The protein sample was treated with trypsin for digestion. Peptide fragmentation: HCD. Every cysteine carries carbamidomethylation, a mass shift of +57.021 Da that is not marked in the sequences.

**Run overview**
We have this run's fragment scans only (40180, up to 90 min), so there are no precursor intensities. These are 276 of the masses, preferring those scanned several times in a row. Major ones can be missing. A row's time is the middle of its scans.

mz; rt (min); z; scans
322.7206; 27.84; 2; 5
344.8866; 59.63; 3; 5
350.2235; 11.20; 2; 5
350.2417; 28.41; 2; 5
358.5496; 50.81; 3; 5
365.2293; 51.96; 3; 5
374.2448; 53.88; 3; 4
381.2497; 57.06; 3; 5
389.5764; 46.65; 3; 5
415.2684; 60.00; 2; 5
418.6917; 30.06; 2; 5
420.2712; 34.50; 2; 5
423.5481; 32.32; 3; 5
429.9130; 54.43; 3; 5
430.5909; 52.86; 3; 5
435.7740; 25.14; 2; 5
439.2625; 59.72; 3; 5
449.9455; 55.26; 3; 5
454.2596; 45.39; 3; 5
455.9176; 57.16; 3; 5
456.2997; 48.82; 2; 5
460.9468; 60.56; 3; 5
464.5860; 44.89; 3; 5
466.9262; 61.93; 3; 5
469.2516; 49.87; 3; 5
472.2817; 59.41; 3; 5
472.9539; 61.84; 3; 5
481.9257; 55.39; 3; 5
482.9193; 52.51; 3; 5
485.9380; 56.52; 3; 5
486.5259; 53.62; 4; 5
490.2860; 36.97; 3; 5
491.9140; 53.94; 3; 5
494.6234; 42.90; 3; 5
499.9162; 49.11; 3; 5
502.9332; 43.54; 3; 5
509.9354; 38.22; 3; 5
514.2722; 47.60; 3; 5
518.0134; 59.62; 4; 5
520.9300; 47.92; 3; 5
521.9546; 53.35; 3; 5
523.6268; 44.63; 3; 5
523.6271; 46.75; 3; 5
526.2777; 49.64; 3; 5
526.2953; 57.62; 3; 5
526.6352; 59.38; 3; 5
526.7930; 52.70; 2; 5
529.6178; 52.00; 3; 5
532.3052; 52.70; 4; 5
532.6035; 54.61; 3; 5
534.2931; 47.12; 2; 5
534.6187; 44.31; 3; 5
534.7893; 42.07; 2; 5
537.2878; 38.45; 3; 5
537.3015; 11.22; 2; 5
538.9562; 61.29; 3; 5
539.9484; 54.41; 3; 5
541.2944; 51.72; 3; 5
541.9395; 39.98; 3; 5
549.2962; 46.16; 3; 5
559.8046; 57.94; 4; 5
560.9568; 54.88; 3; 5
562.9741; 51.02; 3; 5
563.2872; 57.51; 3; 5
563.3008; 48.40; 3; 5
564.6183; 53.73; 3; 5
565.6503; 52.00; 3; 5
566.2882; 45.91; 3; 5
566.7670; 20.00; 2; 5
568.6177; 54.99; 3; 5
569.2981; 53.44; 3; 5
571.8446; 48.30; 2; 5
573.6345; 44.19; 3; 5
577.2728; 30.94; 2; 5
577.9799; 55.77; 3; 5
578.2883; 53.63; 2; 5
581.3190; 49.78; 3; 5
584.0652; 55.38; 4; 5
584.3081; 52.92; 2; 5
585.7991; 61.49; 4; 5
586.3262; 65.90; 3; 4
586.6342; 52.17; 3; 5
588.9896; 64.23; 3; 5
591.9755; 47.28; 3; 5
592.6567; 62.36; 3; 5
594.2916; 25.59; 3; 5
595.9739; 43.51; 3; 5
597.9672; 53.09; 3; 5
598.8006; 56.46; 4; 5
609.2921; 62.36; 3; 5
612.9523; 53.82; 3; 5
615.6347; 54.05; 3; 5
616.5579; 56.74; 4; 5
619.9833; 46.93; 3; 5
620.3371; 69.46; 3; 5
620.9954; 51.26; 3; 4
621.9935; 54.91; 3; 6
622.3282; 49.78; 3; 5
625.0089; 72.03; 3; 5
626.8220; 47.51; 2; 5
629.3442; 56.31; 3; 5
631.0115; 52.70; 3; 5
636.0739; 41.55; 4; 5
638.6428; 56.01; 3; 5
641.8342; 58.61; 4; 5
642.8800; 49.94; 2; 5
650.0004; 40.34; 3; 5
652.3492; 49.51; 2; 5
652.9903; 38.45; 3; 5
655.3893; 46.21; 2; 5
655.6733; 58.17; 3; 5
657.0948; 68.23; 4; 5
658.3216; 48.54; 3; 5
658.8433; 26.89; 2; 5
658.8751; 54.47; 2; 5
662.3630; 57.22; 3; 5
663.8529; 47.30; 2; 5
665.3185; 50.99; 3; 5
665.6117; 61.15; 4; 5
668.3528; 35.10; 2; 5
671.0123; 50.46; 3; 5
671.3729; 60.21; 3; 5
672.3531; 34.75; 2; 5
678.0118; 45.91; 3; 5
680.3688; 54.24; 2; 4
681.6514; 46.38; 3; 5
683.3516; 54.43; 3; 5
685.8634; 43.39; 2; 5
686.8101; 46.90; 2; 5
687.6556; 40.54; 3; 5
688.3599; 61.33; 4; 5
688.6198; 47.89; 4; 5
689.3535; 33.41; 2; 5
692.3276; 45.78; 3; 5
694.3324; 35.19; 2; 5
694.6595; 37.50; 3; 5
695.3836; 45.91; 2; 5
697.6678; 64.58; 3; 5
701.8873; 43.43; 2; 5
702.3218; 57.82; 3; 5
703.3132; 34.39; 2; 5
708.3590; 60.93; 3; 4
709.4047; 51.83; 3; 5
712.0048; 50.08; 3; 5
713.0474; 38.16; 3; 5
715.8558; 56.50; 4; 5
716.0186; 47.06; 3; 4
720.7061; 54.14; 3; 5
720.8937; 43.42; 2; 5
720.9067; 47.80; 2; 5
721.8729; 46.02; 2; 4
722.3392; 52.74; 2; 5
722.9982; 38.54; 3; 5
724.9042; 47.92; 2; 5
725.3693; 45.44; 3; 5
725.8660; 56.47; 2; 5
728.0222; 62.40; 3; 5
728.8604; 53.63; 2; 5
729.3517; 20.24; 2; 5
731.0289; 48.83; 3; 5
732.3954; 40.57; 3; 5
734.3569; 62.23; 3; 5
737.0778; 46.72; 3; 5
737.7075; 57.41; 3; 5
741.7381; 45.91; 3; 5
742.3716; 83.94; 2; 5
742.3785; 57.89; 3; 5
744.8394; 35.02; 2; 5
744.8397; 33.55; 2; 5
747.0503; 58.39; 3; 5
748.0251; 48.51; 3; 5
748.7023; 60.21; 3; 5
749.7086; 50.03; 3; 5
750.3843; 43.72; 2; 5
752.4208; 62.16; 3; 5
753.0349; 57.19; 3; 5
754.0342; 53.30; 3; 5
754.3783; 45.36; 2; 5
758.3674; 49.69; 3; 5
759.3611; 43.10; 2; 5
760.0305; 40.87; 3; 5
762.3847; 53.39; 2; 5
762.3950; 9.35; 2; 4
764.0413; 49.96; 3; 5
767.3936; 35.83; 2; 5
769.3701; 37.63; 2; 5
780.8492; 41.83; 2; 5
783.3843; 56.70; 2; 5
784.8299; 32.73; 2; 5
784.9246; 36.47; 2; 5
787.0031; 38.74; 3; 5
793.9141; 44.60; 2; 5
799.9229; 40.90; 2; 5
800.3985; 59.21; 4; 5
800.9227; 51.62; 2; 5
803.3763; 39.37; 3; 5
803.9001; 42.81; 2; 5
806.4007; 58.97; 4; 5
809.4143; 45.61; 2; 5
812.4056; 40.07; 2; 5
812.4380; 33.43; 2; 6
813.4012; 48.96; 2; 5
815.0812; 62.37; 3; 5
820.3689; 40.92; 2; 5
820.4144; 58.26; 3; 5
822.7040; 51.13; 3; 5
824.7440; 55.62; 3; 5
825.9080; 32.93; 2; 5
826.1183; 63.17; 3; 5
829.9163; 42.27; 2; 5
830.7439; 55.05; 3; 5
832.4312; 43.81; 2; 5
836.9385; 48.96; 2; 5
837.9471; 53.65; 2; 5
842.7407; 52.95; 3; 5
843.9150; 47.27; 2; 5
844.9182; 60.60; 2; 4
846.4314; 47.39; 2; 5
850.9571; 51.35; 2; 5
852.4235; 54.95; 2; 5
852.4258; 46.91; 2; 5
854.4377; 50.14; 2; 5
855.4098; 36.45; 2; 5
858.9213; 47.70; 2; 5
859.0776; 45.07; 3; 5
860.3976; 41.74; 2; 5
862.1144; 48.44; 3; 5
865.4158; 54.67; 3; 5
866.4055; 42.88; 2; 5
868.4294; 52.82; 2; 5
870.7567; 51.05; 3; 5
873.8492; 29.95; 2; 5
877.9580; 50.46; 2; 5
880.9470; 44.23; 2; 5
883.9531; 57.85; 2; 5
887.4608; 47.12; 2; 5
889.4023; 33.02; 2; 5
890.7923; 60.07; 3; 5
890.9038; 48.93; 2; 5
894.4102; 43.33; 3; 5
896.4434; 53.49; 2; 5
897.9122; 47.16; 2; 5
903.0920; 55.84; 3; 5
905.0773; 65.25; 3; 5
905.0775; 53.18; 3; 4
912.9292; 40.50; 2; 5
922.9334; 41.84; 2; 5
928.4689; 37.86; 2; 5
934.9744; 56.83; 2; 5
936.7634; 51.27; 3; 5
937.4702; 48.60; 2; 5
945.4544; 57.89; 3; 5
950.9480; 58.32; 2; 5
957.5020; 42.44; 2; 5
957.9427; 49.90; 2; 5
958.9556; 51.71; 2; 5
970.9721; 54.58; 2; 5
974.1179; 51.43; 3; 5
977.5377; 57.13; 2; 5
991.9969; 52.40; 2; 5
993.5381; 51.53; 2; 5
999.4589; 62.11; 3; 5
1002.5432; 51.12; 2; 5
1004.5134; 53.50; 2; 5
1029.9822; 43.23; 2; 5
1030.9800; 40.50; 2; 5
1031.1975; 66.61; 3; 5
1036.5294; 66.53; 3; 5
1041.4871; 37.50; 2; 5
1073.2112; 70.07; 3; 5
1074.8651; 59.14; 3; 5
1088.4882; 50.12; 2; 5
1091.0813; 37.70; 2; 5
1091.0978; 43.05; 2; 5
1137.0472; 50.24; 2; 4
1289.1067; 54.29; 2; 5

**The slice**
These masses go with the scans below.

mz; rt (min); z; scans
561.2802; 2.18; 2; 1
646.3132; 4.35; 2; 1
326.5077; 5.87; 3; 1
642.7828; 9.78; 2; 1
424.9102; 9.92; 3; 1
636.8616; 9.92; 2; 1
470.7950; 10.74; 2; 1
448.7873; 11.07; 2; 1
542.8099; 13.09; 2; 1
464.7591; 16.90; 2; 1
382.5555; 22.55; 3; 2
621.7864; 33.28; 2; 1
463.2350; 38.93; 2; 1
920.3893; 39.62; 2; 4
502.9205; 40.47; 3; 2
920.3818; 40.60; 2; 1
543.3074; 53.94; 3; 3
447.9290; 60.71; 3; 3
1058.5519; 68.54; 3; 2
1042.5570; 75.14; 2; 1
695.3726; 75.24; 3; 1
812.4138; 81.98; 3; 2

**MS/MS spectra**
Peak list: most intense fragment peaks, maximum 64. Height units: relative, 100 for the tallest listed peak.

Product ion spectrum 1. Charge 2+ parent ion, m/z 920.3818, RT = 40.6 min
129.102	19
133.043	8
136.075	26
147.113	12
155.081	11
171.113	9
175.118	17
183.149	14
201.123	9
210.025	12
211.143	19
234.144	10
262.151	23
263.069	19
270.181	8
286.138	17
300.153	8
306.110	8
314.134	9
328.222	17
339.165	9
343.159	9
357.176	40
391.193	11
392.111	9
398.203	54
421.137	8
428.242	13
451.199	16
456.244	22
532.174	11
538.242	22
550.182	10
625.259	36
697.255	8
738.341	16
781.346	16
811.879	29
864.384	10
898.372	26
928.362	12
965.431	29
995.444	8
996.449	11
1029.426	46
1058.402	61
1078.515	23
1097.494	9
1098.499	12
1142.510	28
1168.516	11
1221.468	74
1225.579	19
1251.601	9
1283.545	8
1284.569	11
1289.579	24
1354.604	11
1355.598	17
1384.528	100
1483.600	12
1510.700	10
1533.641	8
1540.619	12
Matched peaks:
147.113 → y(1) +K
234.144 → y(2) +S
451.199 → y(4) +GC
625.259 → y(6) +SS
738.341 → y(7) +L
898.372 → y(8) +C
1058.402 → y(9) +C
1221.468 → y(10) +Y
1384.528 → y(11) +Y
1483.600 → y(12) +V
1540.619 → y(13) +G
300.153 → b(3) +ADL
357.176 → b(4) +G
456.244 → b(5) +V
129.102 → y(1)-H2O
339.165 → b(4)-H2O
270.181 → int(LGV)
286.138 → int(DLG)
133.043 → imm. C(cam)
136.075 → imm. Y
Sequences that fit:
- ADLGVYYCCLSSGCSK: 0.90

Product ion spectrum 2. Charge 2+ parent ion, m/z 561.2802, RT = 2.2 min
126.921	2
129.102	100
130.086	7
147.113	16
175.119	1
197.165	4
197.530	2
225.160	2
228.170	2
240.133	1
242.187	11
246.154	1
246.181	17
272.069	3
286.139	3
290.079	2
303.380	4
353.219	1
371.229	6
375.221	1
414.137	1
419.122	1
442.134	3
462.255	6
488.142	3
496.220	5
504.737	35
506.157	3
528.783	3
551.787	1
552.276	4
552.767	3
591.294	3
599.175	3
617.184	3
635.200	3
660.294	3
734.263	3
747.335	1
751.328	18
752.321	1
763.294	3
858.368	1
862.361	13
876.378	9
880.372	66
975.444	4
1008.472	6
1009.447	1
Matched peaks:
147.113 → y(1) +K
246.181 → y(2) +V
375.221 → y(3) +E
462.255 → y(4) +S
591.294 → y(5) +E
751.328 → y(6) +C
880.372 → y(7) +E
1008.472 → y(8) +K
504.737 → y(8)++
242.187 → b(2) +LK
371.229 → b(3) +E
660.294 → b(5) +CE
747.335 → b(6) +S
876.378 → b(7) +E
975.444 → b(8) +V
129.102 → y(1)-H2O
130.086 → y(1)-NH3
228.170 → y(2)-H2O
862.361 → y(7)-H2O
496.220 → y(8)-NH3++
225.160 → b(2)-NH3
353.219 → b(3)-H2O
858.368 → b(7)-H2O
552.276 → p-H2O++
552.767 → p-NH3++
272.069 → int(EC-H2O)
290.079 → int(EC)
419.122 → int(ECE)
506.157 → int(ECES)
Sequences that fit:
- LKECESEVK: 0.99

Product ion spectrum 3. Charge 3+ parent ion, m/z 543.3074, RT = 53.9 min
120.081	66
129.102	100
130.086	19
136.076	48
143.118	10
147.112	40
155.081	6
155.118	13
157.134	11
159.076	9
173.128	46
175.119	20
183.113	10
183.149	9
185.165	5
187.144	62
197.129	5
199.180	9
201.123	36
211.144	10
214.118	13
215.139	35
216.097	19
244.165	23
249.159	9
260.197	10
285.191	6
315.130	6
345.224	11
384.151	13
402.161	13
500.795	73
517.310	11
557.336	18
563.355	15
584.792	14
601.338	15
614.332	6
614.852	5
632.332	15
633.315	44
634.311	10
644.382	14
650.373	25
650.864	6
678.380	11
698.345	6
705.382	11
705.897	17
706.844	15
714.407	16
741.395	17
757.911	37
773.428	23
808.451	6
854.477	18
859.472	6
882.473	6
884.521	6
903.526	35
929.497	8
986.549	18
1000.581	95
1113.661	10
Matched peaks:
147.112 → y(1) +K
260.197 → y(2) +I
563.355 → y(5) +VGF
678.380 → y(6) +D
903.526 → y(8) +PK
1000.581 → y(9) +P
500.795 → y(9)++
1113.661 → y(10) +L
557.336 → y(10)++
614.852 → y(11)++ +D
650.373 → y(12)++ +A
714.407 → y(13)++ +Q
757.911 → y(14)++ +S
201.123 → b(2) +LS
741.395 → b(14)++
129.102 → y(1)-H2O
130.086 → y(1)-NH3
705.382 → y(13)-H2O++
183.113 → b(2)-H2O
173.128 → a(2)
183.149 → int(LP-CO)
211.144 → int(LP)
216.097 → int(SQ)
315.130 → int(QAD)
402.161 → int(SQAD)
120.081 → imm. F
Sequences that fit:
- LSQADLPPKDVGFIK: 0.99

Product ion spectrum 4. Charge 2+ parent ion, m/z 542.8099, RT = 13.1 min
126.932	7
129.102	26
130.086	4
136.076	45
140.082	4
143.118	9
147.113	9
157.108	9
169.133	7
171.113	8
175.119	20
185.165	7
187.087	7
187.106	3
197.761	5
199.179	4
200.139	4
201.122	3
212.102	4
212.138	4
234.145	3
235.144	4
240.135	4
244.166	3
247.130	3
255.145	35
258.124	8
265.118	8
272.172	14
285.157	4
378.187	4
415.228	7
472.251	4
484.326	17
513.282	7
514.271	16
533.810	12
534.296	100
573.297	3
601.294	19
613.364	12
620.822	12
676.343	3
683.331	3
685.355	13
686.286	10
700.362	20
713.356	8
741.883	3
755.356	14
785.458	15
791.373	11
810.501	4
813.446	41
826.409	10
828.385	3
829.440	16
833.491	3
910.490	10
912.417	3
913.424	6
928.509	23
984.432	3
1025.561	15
Matched peaks:
175.119 → y(1) +R
272.172 → y(2) +P
484.326 → y(4) +VL
613.364 → y(5) +E
829.440 → y(7) +SE
415.228 → y(7)++
928.509 → y(8) +V
472.251 → b(4)
601.294 → b(5) +E
700.362 → b(6) +V
813.446 → b(7) +L
157.108 → y(1)-H2O
255.145 → y(2)-NH3
683.331 → b(6)-NH3
573.297 → a(5)
534.296 → p-NH3++
187.106 → int(VS)
Sequences that fit:
- RVSEEVLPR: 0.50
- RVSEEVIPR: 0.50

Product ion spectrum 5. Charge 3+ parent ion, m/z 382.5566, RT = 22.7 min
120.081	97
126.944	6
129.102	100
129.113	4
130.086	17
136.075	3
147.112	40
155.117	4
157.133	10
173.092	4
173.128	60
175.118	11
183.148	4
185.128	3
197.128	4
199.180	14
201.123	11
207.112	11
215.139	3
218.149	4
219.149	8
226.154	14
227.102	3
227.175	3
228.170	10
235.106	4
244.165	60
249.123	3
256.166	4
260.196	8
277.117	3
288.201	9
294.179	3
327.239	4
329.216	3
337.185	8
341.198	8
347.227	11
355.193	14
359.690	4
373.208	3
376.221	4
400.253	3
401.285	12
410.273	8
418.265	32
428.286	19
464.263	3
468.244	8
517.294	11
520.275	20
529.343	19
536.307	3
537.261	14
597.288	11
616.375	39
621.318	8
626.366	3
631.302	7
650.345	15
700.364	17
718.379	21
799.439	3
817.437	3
Matched peaks:
147.112 → y(1) +K
244.165 → y(2) +P
373.208 → y(3) +E
520.275 → y(4) +F
621.318 → y(5) +T
718.379 → y(6) +P
359.690 → y(6)++
817.437 → y(7) +V
201.123 → b(2) +TV
329.216 → b(3) +K
428.286 → b(4) +V
129.102 → y(1)-H2O
130.086 → y(1)-NH3
226.154 → y(2)-H2O
355.193 → y(3)-H2O
700.364 → y(6)-H2O
799.439 → y(7)-H2O
464.263 → y(8)-H2O++
410.273 → b(4)-H2O
173.128 → a(2)
197.128 → int(VP)
227.102 → int(EP)
228.170 → int(VK)
249.123 → int(TF)
277.117 → int(FE)
327.239 → int(VKV)
120.081 → imm. F
Sequences that fit:
- TVKVPTFEPK: 0.99

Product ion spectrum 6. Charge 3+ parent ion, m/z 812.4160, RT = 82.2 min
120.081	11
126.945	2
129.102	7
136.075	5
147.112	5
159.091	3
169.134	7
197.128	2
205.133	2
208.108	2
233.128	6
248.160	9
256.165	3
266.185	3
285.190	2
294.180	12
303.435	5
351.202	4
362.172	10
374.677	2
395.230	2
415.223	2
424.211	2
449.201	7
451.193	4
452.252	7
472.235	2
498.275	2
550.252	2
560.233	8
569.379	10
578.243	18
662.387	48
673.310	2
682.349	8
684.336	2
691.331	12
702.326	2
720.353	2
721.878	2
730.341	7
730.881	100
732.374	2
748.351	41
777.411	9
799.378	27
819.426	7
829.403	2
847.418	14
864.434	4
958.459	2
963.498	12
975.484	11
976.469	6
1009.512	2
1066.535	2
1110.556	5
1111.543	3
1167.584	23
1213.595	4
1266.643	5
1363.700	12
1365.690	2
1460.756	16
Matched peaks:
147.112 → y(1) +K
248.160 → y(2) +T
395.230 → y(3) +F
452.252 → y(4) +G
662.387 → y(6) +PL
777.411 → y(7) +D
963.498 → y(8) +W
1110.556 → y(9) +F
1167.584 → y(10) +G
1266.643 → y(11) +V
1363.700 → y(12) +P
682.349 → y(12)++
1460.756 → y(13) +P
730.881 → y(13)++
362.172 → b(3) +AFE(me)
449.201 → b(4) +S
578.243 → b(5) +E
691.331 → b(6) +L
748.351 → b(7) +G
847.418 → b(8) +V
975.484 → b(9) +Q
129.102 → y(1)-H2O
721.878 → y(13)-H2O++
864.434 → y(16)-NH3++
560.233 → b(5)-H2O
673.310 → b(6)-H2O
730.341 → b(7)-H2O
829.403 → b(8)-H2O
958.459 → b(9)-NH3
550.252 → a(5)
720.353 → a(7)
819.426 → a(8)
169.134 → int(PV-CO)
197.128 → int(PV)
294.180 → int(PPV)
351.202 → int(PPVG)
498.275 → int(PPVGF)
702.326 → int(PVGFWD)
120.081 → imm. F
159.091 → imm. W
Sequences that fit:
- AFE(me)SELGVQPPVGFWDPLGFTK: 0.45
- none of these: 0.55

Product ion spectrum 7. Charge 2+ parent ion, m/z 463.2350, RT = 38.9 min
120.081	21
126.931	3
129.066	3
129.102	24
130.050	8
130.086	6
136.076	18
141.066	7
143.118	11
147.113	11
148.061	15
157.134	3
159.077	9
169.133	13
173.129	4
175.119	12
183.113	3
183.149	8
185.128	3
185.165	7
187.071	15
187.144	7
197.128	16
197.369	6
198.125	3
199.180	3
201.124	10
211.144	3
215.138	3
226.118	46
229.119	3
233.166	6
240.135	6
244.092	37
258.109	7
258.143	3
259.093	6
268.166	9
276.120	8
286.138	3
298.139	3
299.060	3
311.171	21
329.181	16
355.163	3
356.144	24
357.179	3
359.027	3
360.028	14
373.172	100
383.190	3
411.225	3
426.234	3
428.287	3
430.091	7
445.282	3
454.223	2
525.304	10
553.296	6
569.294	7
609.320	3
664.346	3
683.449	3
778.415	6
Matched peaks:
148.061 → y(1) +E
276.120 → y(2) +Q
373.172 → y(3) +P
569.294 → y(5) +PV
187.071 → b(2) +AD
244.092 → b(3) +G
357.179 → b(4) +L
454.223 → b(5) +P
553.296 → b(6) +V
778.415 → b(8) +PQ
130.050 → y(1)-H2O
258.109 → y(2)-H2O
259.093 → y(2)-NH3
355.163 → y(3)-H2O
356.144 → y(3)-NH3
159.077 → a(2)
329.181 → a(4)
426.234 → a(5)
525.304 → a(6)
169.133 → int(PV-CO)
183.149 → int(LP-CO)
197.128 → int(PV)
198.125 → int(PQ-CO)
211.144 → int(LP)
226.118 → int(PQ)
268.166 → int(GLP)
286.138 → int(DGL)
383.190 → int(DGLP)
Sequences that fit:
- ADGLPVPQE: 0.99

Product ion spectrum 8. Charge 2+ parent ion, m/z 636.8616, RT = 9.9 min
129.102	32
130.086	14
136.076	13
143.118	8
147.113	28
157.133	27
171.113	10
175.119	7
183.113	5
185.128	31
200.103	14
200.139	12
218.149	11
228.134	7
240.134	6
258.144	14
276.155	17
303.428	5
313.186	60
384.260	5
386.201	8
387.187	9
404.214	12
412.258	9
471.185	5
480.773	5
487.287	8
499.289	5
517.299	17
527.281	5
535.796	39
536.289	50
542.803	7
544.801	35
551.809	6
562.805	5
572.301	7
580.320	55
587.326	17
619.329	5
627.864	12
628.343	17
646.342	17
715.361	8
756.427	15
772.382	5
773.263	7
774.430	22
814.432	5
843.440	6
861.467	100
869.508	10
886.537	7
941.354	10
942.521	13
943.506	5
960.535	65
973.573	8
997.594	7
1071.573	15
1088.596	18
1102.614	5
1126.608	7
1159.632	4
Matched peaks:
147.113 → y(1) +K
276.155 → y(2) +E
404.214 → y(3) +Q
517.299 → y(4) +I
646.342 → y(5) +E
774.430 → y(6) +K
861.467 → y(7) +S
960.535 → y(8) +V
480.773 → y(8)++
1088.596 → y(9) +Q
544.801 → y(9)++
1159.632 → y(10) +A
580.320 → y(10)++
185.128 → b(2) +LA
313.186 → b(3) +Q
412.258 → b(4) +V
499.289 → b(5) +S
756.427 → b(7) +KE
869.508 → b(8) +I
1126.608 → b(10) +QE
129.102 → y(1)-H2O
130.086 → y(1)-NH3
258.144 → y(2)-H2O
386.201 → y(3)-H2O
387.187 → y(3)-NH3
942.521 → y(8)-H2O
943.506 → y(8)-NH3
1071.573 → y(9)-NH3
535.796 → y(9)-H2O++
536.289 → y(9)-NH3++
157.133 → a(2)
384.260 → a(4)
628.343 → p-NH3++
200.103 → int(AQ)
200.139 → int(QV-CO)
228.134 → int(QV)
Sequences that fit:
- LAQVSKEIQEK: 0.99

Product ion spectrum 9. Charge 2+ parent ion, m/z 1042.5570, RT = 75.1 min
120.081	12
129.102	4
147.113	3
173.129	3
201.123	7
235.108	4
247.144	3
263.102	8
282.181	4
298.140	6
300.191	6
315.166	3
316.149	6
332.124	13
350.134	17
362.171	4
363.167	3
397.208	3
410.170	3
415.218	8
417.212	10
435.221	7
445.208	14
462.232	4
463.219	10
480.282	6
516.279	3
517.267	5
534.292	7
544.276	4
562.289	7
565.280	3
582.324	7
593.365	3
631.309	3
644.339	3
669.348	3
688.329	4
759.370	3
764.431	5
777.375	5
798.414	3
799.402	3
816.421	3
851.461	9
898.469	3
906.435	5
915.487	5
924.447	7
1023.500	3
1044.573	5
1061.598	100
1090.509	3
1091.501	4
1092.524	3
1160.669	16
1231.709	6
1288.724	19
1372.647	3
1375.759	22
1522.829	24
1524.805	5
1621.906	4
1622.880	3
Matched peaks:
147.113 → y(1) +K
480.282 → y(4) +SFV
593.365 → y(5) +L
764.431 → y(7) +GN
851.461 → y(8) +S
1061.598 → y(10) +PL
1160.669 → y(11) +V
1231.709 → y(12) +A
1288.724 → y(13) +G
1375.759 → y(14) +S
1522.829 → y(15) +F
1621.906 → y(16) +V
263.102 → b(2) +FD
350.134 → b(3) +S
463.219 → b(4) +L
562.289 → b(5) +V
924.447 → b(9)
129.102 → y(1)-H2O
1044.573 → y(10)-NH3
332.124 → b(3)-H2O
445.208 → b(4)-H2O
544.276 → b(5)-H2O
906.435 → b(9)-H2O
235.108 → a(2)
435.221 → a(4)
534.292 → a(5)
173.129 → int(SL-CO)
201.123 → int(SL)
247.144 → int(VF)
282.181 → int(SLV-H2O)
298.140 → int(DSL-H2O)
300.191 → int(SLV)
315.166 → int(NLS)
316.149 → int(DSL)
363.167 → int(FSGA)
415.218 → int(DSLV)
462.232 → int(NLSF)
582.324 → int(PLSGNL)
120.081 → imm. F
Sequences that fit:
- FDSLVFSGAVPLSGNLSFVK: 0.99

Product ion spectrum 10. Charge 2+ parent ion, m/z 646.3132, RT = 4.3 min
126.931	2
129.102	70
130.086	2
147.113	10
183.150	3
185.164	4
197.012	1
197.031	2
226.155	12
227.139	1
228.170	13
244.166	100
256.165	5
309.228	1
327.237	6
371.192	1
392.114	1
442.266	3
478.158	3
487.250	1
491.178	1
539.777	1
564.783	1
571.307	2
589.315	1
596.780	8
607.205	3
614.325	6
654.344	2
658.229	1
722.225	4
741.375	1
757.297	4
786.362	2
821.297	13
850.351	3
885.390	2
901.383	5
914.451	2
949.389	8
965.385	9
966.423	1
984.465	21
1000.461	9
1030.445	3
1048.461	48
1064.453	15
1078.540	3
Matched peaks:
147.113 → y(1) +K
244.166 → y(2) +P
487.250 → y(5) +GAD
850.351 → y(8) +EM(ox)S
965.385 → y(9) +D
1064.453 → y(10) +V
596.780 → y(11)++ +K
228.170 → b(2) +VK
327.237 → b(3) +V
442.266 → b(4) +D
571.307 → b(5) +E
1048.461 → b(10)
129.102 → y(1)-H2O
130.086 → y(1)-NH3
226.155 → y(2)-H2O
227.139 → y(2)-NH3
786.362 → y(8)-CH4SO
901.383 → y(9)-CH4SO
1000.461 → y(10)-CH4SO
564.783 → y(11)-CH4SO++
309.228 → b(3)-H2O
654.344 → b(6)-CH4SO
741.375 → b(7)-CH4SO
984.465 → b(10)-CH4SO
1030.445 → b(10)-H2O
392.114 → int(DEM(ox))
491.178 → int(VDEM(ox))
Sequences that fit:
- VKVDEM(ox)SGADPK: 0.99

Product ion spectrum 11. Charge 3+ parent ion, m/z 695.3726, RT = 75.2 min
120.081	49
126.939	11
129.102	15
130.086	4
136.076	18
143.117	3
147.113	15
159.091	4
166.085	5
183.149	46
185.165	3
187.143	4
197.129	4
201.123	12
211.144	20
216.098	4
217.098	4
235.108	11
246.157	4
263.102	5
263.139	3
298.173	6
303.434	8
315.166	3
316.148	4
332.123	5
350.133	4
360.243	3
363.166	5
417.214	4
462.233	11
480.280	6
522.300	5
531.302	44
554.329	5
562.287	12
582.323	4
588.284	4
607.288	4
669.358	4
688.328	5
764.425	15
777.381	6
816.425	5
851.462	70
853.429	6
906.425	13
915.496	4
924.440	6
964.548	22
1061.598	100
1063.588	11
Same neutral mass as scan 9, at another charge and at about the same time. Recurring here: that scan's b(3), b(5), b(9), y(1), y(4), y(7), y(8) and y(10).
Matched peaks:
147.113 → y(1) +K
197.129 → y(3)++ +FV
480.280 → y(4) +S
764.425 → y(7) +GNL
851.462 → y(8) +S
964.548 → y(9) +L
1061.598 → y(10) +P
531.302 → y(10)++
263.102 → b(2) +FD
350.133 → b(3) +S
562.287 → b(5) +LV
924.440 → b(9)
129.102 → y(1)-H2O
130.086 → y(1)-NH3
522.300 → y(10)-H2O++
332.123 → b(3)-H2O
906.425 → b(9)-H2O
235.108 → a(2)
183.149 → int(PL-CO)
201.123 → int(SL)
211.144 → int(PL)
216.098 → int(SGA)
298.173 → int(PLS)
315.166 → int(NLS)
316.148 → int(DSL)
363.166 → int(FSGA)
462.233 → int(NLSF)
582.323 → int(PLSGNL)
120.081 → imm. F
Sequences that fit:
- FDSLVFSGAVPLSGNLSFVK: 0.99

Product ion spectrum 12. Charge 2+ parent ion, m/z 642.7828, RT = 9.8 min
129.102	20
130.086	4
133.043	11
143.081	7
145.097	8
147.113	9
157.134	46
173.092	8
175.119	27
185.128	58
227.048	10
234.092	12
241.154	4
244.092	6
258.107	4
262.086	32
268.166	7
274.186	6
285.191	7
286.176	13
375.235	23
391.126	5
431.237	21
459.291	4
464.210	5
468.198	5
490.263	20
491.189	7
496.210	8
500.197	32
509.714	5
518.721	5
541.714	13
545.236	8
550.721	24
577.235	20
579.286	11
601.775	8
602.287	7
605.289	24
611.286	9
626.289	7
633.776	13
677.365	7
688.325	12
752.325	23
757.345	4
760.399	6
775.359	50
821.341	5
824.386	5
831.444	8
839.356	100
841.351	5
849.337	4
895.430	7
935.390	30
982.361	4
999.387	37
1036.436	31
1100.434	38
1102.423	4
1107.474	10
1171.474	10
Matched peaks:
175.119 → y(1) +R
274.186 → y(2) +V
375.235 → y(3) +T
490.263 → y(4) +D
605.289 → y(5) +D
752.325 → y(6) +M(ox)
839.356 → y(7) +S
999.387 → y(8) +C
500.197 → y(8)++
1100.434 → y(9) +T
550.721 → y(9)++
1171.474 → y(10) +A
185.128 → b(2) +LA
286.176 → b(3) +T
688.325 → y(6)-CH4SO
775.359 → y(7)-CH4SO
821.341 → y(7)-H2O
935.390 → y(8)-CH4SO
982.361 → y(8)-NH3
468.198 → y(8)-CH4SO++
491.189 → y(8)-H2O++
1036.436 → y(9)-CH4SO
518.721 → y(9)-CH4SO++
541.714 → y(9)-H2O++
1107.474 → y(10)-CH4SO
577.235 → y(10)-H2O++
268.166 → b(3)-H2O
157.134 → a(2)
633.776 → p-H2O++
145.097 → int(AT-CO)
173.092 → int(AT)
234.092 → int(TC-CO)
262.086 → int(TC)
133.043 → imm. C(cam)
Sequences that fit:
- LATCSM(ox)DDTVR: 0.99

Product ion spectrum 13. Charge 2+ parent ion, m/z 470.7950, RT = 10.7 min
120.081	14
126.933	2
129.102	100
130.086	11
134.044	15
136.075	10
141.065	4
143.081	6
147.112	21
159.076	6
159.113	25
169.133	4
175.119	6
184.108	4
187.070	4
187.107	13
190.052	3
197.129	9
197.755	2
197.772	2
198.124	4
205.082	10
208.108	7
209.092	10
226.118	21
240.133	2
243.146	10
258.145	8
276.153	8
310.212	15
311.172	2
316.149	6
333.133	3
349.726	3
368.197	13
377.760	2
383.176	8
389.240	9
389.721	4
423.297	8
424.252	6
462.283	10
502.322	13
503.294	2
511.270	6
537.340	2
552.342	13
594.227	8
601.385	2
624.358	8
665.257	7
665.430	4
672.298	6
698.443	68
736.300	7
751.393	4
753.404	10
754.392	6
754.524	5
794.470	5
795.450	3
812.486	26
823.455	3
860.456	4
Matched peaks:
147.112 → y(1) +K
276.153 → y(2) +E
389.240 → y(3) +L
502.322 → y(4) +L
601.385 → y(5) +V
698.443 → y(6) +P
349.726 → y(6)++
812.486 → y(7) +N
243.146 → b(2) +KN
552.342 → b(5) +PVL
665.430 → b(6) +L
794.470 → b(7) +E
129.102 → y(1)-H2O
130.086 → y(1)-NH3
258.145 → y(2)-H2O
795.450 → y(7)-NH3
226.118 → b(2)-NH3
462.283 → p-NH3++
310.212 → int(PVL)
311.172 → int(NPV)
423.297 → int(PVLL)
424.252 → int(NPVL)
Sequences that fit:
- KNPVLLEK: 0.99

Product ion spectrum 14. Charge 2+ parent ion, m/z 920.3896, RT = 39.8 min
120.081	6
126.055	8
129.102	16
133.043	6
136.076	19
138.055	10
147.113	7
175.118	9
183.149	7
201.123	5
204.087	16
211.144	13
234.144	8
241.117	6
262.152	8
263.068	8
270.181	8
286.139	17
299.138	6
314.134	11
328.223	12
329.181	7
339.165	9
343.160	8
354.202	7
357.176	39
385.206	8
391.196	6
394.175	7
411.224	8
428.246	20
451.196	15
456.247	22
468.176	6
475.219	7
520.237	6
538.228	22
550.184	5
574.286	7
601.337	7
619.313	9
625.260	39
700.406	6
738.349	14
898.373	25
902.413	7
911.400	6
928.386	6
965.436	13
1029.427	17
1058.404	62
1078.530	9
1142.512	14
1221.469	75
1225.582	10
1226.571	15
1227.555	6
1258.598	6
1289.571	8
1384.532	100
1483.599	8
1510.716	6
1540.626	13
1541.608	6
Same precursor as scan 1. Recurring here: that scan's y(6), y(7), y(8), y(9), y(10), y(11), y(12) and y(13).
Matched peaks:
147.113 → y(1) +K
234.144 → y(2) +S
394.175 → y(3) +C
451.196 → y(4) +G
538.228 → y(5) +S
625.260 → y(6) +S
738.349 → y(7) +L
898.373 → y(8) +C
1058.404 → y(9) +C
1221.469 → y(10) +Y
1384.532 → y(11) +Y
1483.599 → y(12) +V
1540.626 → y(13) +G
357.176 → b(4)
456.247 → b(5) +V
619.313 → b(6) +Y
129.102 → y(1)-H2O
339.165 → b(4)-H2O
329.181 → a(4)
201.123 → int(LS)
270.181 → int(LGV)
286.139 → int(DLG)
385.206 → int(DLGV)
133.043 → imm. C(cam)
136.076 → imm. Y
Sequences that fit:
- ADLGVYYCCLSSGCSK: 0.99

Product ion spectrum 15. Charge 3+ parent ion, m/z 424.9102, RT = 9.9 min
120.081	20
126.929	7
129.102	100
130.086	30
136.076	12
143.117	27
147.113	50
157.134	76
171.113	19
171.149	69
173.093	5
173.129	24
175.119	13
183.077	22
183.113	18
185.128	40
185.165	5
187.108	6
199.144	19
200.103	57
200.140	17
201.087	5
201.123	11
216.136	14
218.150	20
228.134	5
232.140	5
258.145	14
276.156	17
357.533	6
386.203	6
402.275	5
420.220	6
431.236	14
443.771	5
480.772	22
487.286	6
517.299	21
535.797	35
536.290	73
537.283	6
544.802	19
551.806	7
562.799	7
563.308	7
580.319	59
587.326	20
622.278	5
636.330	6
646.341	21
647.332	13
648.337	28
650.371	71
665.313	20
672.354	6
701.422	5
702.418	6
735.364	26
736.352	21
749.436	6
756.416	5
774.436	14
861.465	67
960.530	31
The same neutral mass as scan 8, in a different charge state and at about the same time. Shared peaks include scan 8's y(4), y(5), y(6), y(7), y(8), y(8)++, y(9)++ and y(10)++.
Matched peaks:
147.113 → y(1) +K
276.156 → y(2) +E
517.299 → y(4) +IQ
646.341 → y(5) +E
774.436 → y(6) +K
861.465 → y(7) +S
431.236 → y(7)++
960.530 → y(8) +V
480.772 → y(8)++
544.802 → y(9)++ +Q
580.319 → y(10)++ +A
185.128 → b(2) +LA
756.416 → b(7)
129.102 → y(1)-H2O
130.086 → y(1)-NH3
258.145 → y(2)-H2O
386.203 → y(3)-H2O
535.797 → y(9)-H2O++
536.290 → y(9)-NH3++
157.134 → a(2)
187.108 → int(VS)
200.103 → int(AQ)
200.140 → int(QV-CO)
216.136 → int(SK)
228.134 → int(QV)
Sequences that fit:
- LAQVSKEIQEK: 0.99

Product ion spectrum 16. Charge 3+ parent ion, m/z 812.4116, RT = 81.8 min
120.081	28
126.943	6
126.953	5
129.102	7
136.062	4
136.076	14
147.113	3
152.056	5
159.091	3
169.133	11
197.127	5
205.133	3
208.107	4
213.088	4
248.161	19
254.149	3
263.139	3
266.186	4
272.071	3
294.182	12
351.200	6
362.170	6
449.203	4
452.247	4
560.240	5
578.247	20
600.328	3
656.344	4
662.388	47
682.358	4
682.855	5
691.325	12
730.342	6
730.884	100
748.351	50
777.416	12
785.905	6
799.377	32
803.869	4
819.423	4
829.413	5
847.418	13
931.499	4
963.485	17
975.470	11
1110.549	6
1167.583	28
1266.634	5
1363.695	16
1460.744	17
Matched peaks:
147.113 → y(1) +K
248.161 → y(2) +T
452.247 → y(4) +GF
662.388 → y(6) +PL
777.416 → y(7) +D
963.485 → y(8) +W
1110.549 → y(9) +F
1167.583 → y(10) +G
1266.634 → y(11) +V
1363.695 → y(12) +P
682.358 → y(12)++
1460.744 → y(13) +P
730.884 → y(13)++
362.170 → b(3) +AFE(me)
449.203 → b(4) +S
578.247 → b(5) +E
691.325 → b(6) +L
748.351 → b(7) +G
847.418 → b(8) +V
975.470 → b(9) +Q
129.102 → y(1)-H2O
785.905 → y(14)-H2O++
560.240 → b(5)-H2O
730.342 → b(7)-H2O
829.413 → b(8)-H2O
819.423 → a(8)
169.133 → int(PV-CO)
197.127 → int(PV)
213.088 → int(DP)
254.149 → int(PVG)
294.182 → int(PPV)
351.200 → int(PPVG)
120.081 → imm. F
159.091 → imm. W
682.855 → y(12)++ isotope
Sequences that fit:
- AFE(me)SELGVQPPVGFWDPLGFTK: 0.85
- none of these: 0.15

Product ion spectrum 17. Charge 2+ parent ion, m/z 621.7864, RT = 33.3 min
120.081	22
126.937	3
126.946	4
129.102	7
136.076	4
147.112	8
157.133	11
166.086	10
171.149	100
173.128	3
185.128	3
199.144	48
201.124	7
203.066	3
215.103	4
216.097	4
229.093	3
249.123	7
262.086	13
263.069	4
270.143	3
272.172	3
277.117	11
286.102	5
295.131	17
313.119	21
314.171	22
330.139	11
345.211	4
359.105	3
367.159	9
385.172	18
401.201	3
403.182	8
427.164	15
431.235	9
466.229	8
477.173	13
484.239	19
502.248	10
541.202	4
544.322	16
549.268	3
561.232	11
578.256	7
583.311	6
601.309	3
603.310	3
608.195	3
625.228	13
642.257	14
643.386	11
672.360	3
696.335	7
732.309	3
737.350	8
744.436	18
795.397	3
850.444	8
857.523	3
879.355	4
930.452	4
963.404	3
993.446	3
Matched peaks:
166.086 → y(1) +F
313.119 → y(2) +M(ox)
427.164 → y(3) +N
541.202 → y(4) +N
642.257 → y(5) +T
199.144 → b(2) +VV
314.171 → b(3) +D
401.201 → b(4) +S
502.248 → b(5) +T
601.309 → b(6) +V
930.452 → b(9) +TNN
249.123 → y(2)-CH4SO
578.256 → y(5)-CH4SO
625.228 → y(5)-NH3
484.239 → b(5)-H2O
583.311 → b(6)-H2O
171.149 → a(2)
173.128 → int(TV-CO)
201.124 → int(TV)
203.066 → int(DS)
215.103 → int(VD)
216.097 → int(TN)
229.093 → int(NN)
262.086 → int(NM(ox))
330.139 → int(TNN)
403.182 → int(VDST)
477.173 → int(TNNM(ox))
120.081 → imm. F
Sequences that fit:
- VVDSTVTNNM(ox)F: 0.99

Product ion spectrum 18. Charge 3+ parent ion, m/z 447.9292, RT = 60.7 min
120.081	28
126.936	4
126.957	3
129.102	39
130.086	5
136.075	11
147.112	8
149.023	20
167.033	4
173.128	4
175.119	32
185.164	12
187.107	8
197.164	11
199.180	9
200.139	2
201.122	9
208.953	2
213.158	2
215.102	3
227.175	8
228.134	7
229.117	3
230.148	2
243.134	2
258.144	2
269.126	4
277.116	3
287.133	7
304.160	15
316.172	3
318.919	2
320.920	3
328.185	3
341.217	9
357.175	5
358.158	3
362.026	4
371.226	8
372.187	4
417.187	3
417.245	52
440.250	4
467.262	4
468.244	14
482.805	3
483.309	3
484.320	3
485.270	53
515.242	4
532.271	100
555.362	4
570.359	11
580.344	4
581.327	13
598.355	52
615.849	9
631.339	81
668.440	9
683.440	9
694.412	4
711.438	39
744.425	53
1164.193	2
Matched peaks:
175.119 → y(1) +R
304.160 → y(2) +E
417.245 → y(3) +L
532.271 → y(4) +D
631.339 → y(5) +V
316.172 → y(5)++
744.425 → y(6) +L
258.144 → b(2) +KE
372.187 → b(3) +N
485.270 → b(4) +L
598.355 → b(5) +L
711.438 → b(6) +L
287.133 → y(2)-NH3
515.242 → y(4)-NH3
467.262 → b(4)-H2O
468.244 → b(4)-NH3
580.344 → b(5)-H2O
581.327 → b(5)-NH3
694.412 → b(6)-NH3
230.148 → a(2)
570.359 → a(5)
683.440 → a(6)
185.164 → int(LV-CO)
187.107 → int(VD-CO)
199.180 → int(LL-CO)
200.139 → int(NL-CO)
201.122 → int(DL-CO)
213.158 → int(LV)
215.102 → int(VD)
227.175 → int(LL)
228.134 → int(NL)
229.117 → int(DL)
243.134 → int(LE)
328.185 → int(LVD)
341.217 → int(NLL)
357.175 → int(ENL)
358.158 → int(DLE)
Sequences that fit:
- KENLLLVDLER: 0.99

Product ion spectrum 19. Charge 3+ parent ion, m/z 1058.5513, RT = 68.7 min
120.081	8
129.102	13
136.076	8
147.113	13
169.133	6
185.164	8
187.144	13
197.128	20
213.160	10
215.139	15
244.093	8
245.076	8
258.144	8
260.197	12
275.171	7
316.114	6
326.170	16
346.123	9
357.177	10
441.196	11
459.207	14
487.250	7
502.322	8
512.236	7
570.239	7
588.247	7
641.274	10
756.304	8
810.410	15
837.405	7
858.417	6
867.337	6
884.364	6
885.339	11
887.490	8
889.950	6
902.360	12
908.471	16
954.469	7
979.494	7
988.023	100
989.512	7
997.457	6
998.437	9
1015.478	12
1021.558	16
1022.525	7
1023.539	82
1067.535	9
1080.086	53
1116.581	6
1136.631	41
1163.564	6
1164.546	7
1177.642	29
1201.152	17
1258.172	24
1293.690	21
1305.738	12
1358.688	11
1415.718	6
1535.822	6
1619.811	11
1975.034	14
Matched peaks:
147.113 → y(1) +K
260.197 → y(2) +I
187.144 → y(3)++ +I
502.322 → y(4) +E
908.471 → y(7) +NYE
1021.558 → y(8) +I
1177.642 → y(10) +GV
1305.738 → y(11) +K
889.950 → y(15)++
1975.034 → y(17) +PV
988.023 → y(17)++
1023.539 → y(18)++ +A
1080.086 → y(19)++ +L
1136.631 → y(20)++ +L
1201.152 → y(21)++ +E
1258.172 → y(22)++ +N
1293.690 → y(23)++ +A
1415.718 → y(25)++ +DE
215.139 → b(2) +LT
459.207 → b(4) +ED
588.247 → b(5) +E
902.360 → b(8) +ANE
129.102 → y(1)-H2O
979.494 → y(17)-NH3++
197.128 → b(2)-H2O
326.170 → b(3)-H2O
441.196 → b(4)-H2O
570.239 → b(5)-H2O
641.274 → b(6)-H2O
756.304 → b(7)-NH3
884.364 → b(8)-H2O
885.339 → b(8)-NH3
997.457 → b(9)-H2O
998.437 → b(9)-NH3
185.164 → int(VI-CO)
213.160 → int(VI)
244.093 → int(NE)
245.076 → int(ED)
316.114 → int(DEA)
346.123 → int(TED)
357.177 → int(NEL)
136.076 → imm. Y
Sequences that fit:
- LTEDEANELLAPVEDTQKGVINYEEIIK: 0.90

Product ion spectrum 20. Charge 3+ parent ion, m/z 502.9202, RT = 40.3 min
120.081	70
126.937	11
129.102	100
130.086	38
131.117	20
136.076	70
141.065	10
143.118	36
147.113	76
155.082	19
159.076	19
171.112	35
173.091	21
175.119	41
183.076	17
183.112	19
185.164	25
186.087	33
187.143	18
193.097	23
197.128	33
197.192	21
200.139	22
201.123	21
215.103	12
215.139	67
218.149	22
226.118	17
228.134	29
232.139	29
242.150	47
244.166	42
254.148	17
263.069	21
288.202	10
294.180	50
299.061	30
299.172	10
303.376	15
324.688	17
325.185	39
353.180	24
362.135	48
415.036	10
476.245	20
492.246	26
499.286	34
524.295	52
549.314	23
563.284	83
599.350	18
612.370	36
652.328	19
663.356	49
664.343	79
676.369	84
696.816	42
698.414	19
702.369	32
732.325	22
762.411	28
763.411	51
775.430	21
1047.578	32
Matched peaks:
147.113 → y(1) +K
244.166 → y(2) +P
492.246 → y(4) +TM(ox)
563.284 → y(5) +A
676.369 → y(6) +L
775.430 → y(7) +V
732.325 → b(7)
129.102 → y(1)-H2O
130.086 → y(1)-NH3
499.286 → y(5)-CH4SO
612.370 → y(6)-CH4SO
183.076 → b(2)-H2O
353.180 → b(4)-H2O
173.091 → a(2)
242.150 → int(AAV)
362.135 → int(VDM(ox))
Sequences that fit:
- EAAVVDM(ox)VLATM(ox)PK: 0.90

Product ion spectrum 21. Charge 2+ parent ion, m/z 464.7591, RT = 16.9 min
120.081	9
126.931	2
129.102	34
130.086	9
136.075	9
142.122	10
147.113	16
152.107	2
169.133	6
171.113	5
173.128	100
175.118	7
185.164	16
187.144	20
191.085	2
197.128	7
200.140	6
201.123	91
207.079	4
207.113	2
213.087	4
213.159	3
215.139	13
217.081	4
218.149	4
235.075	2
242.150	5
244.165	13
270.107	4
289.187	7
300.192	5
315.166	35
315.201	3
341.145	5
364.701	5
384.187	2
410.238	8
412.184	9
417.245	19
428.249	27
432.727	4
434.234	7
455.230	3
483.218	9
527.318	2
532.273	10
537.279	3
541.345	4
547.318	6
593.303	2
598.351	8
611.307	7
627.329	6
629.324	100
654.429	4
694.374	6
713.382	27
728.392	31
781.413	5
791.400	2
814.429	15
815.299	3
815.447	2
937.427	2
Matched peaks:
147.113 → y(1) +K
218.149 → y(2) +A
289.187 → y(3) +A
417.245 → y(5) +GA
532.273 → y(6) +D
629.324 → y(7) +P
315.166 → y(7)++
728.392 → y(8) +V
364.701 → y(8)++
201.123 → b(2) +SI
300.192 → b(3) +V
129.102 → y(1)-H2O
130.086 → y(1)-NH3
200.140 → y(2)-H2O
173.128 → a(2)
169.133 → int(VP-CO)
185.164 → int(IV-CO)
197.128 → int(VP)
213.087 → int(PD)
213.159 → int(IV)
270.107 → int(PDG)
341.145 → int(PDGA)
412.184 → int(PDGAA)
483.218 → int(PDGAAA)
Sequences that fit:
- SIVPDGAAAK: 0.99

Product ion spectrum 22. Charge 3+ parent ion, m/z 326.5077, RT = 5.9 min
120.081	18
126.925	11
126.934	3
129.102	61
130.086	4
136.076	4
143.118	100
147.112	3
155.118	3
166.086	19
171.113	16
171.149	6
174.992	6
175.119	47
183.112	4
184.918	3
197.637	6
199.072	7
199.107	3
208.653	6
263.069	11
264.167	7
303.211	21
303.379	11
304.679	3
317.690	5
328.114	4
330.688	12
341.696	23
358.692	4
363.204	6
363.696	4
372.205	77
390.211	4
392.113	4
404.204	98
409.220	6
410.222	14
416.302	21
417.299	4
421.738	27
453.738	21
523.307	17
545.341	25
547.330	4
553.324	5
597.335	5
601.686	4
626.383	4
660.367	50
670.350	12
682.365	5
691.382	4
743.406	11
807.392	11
Matched peaks:
175.119 → y(1) +R
303.211 → y(2) +K
416.302 → y(3) +L
208.653 → y(3)++
545.341 → y(4) +E
660.367 → y(5) +D
330.688 → y(5)++
807.392 → y(6) +M(ox)
404.204 → y(6)++
453.738 → y(7)++ +V
171.113 → b(2) +AV
264.167 → y(4)-H2O++
743.406 → y(6)-CH4SO
372.205 → y(6)-CH4SO++
421.738 → y(7)-CH4SO++
143.118 → a(2)
263.069 → int(M(ox)D)
392.113 → int(M(ox)DE)
Sequences that fit:
- AVM(ox)DELKR: 0.99

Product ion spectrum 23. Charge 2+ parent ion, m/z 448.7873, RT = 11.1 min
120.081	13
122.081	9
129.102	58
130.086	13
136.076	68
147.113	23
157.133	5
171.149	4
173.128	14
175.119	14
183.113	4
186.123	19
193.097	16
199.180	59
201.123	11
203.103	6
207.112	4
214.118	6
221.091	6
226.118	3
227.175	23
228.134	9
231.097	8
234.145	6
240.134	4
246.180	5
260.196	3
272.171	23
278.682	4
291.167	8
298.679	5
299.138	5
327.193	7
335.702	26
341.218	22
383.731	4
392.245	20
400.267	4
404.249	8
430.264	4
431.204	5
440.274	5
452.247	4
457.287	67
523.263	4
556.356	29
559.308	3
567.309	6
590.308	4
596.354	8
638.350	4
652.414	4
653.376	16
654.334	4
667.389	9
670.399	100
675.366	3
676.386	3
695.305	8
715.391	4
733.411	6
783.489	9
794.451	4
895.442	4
Matched peaks:
175.119 → y(1) +R
272.171 → y(2) +P
400.267 → y(3) +K
457.287 → y(4) +G
556.356 → y(5) +V
278.682 → y(5)++
670.399 → y(6) +N
335.702 → y(6)++
783.489 → y(7) +L
392.245 → y(7)++
227.175 → b(2) +LL
341.218 → b(3) +N
653.376 → y(6)-NH3
327.193 → y(6)-NH3++
383.731 → y(7)-NH3++
199.180 → a(2)
440.274 → p-NH3++
186.123 → int(GK)
214.118 → int(NV)
228.134 → int(LN)
Sequences that fit:
- LLNVGKPR: 0.99

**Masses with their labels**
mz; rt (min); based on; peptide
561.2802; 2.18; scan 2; LKECESEVK
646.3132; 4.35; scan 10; VKVDEM(ox)SGADPK
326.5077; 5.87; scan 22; AVM(ox)DELKR
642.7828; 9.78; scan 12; LATCSM(ox)DDTVR
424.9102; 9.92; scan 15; LAQVSKEIQEK
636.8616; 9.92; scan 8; LAQVSKEIQEK
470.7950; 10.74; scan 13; KNPVLLEK
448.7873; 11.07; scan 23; LLNVGKPR
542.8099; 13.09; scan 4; RVSEEVLPR (I or L uncertain)
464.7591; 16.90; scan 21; SIVPDGAAAK
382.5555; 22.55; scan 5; TVKVPTFEPK
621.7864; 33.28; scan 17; VVDSTVTNNM(ox)F
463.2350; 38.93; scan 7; ADGLPVPQE
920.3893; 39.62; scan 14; ADLGVYYCCLSSGCSK
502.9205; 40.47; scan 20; EAAVVDM(ox)VLATM(ox)PK
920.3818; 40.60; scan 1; ADLGVYYCCLSSGCSK
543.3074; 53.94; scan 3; LSQADLPPKDVGFIK
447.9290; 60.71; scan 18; KENLLLVDLER
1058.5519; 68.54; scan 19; LTEDEANELLAPVEDTQKGVINYEEIIK
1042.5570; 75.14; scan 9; FDSLVFSGAVPLSGNLSFVK
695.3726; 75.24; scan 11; FDSLVFSGAVPLSGNLSFVK
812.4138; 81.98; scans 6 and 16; AFE(me)SELGVQPPVGFWDPLGFTK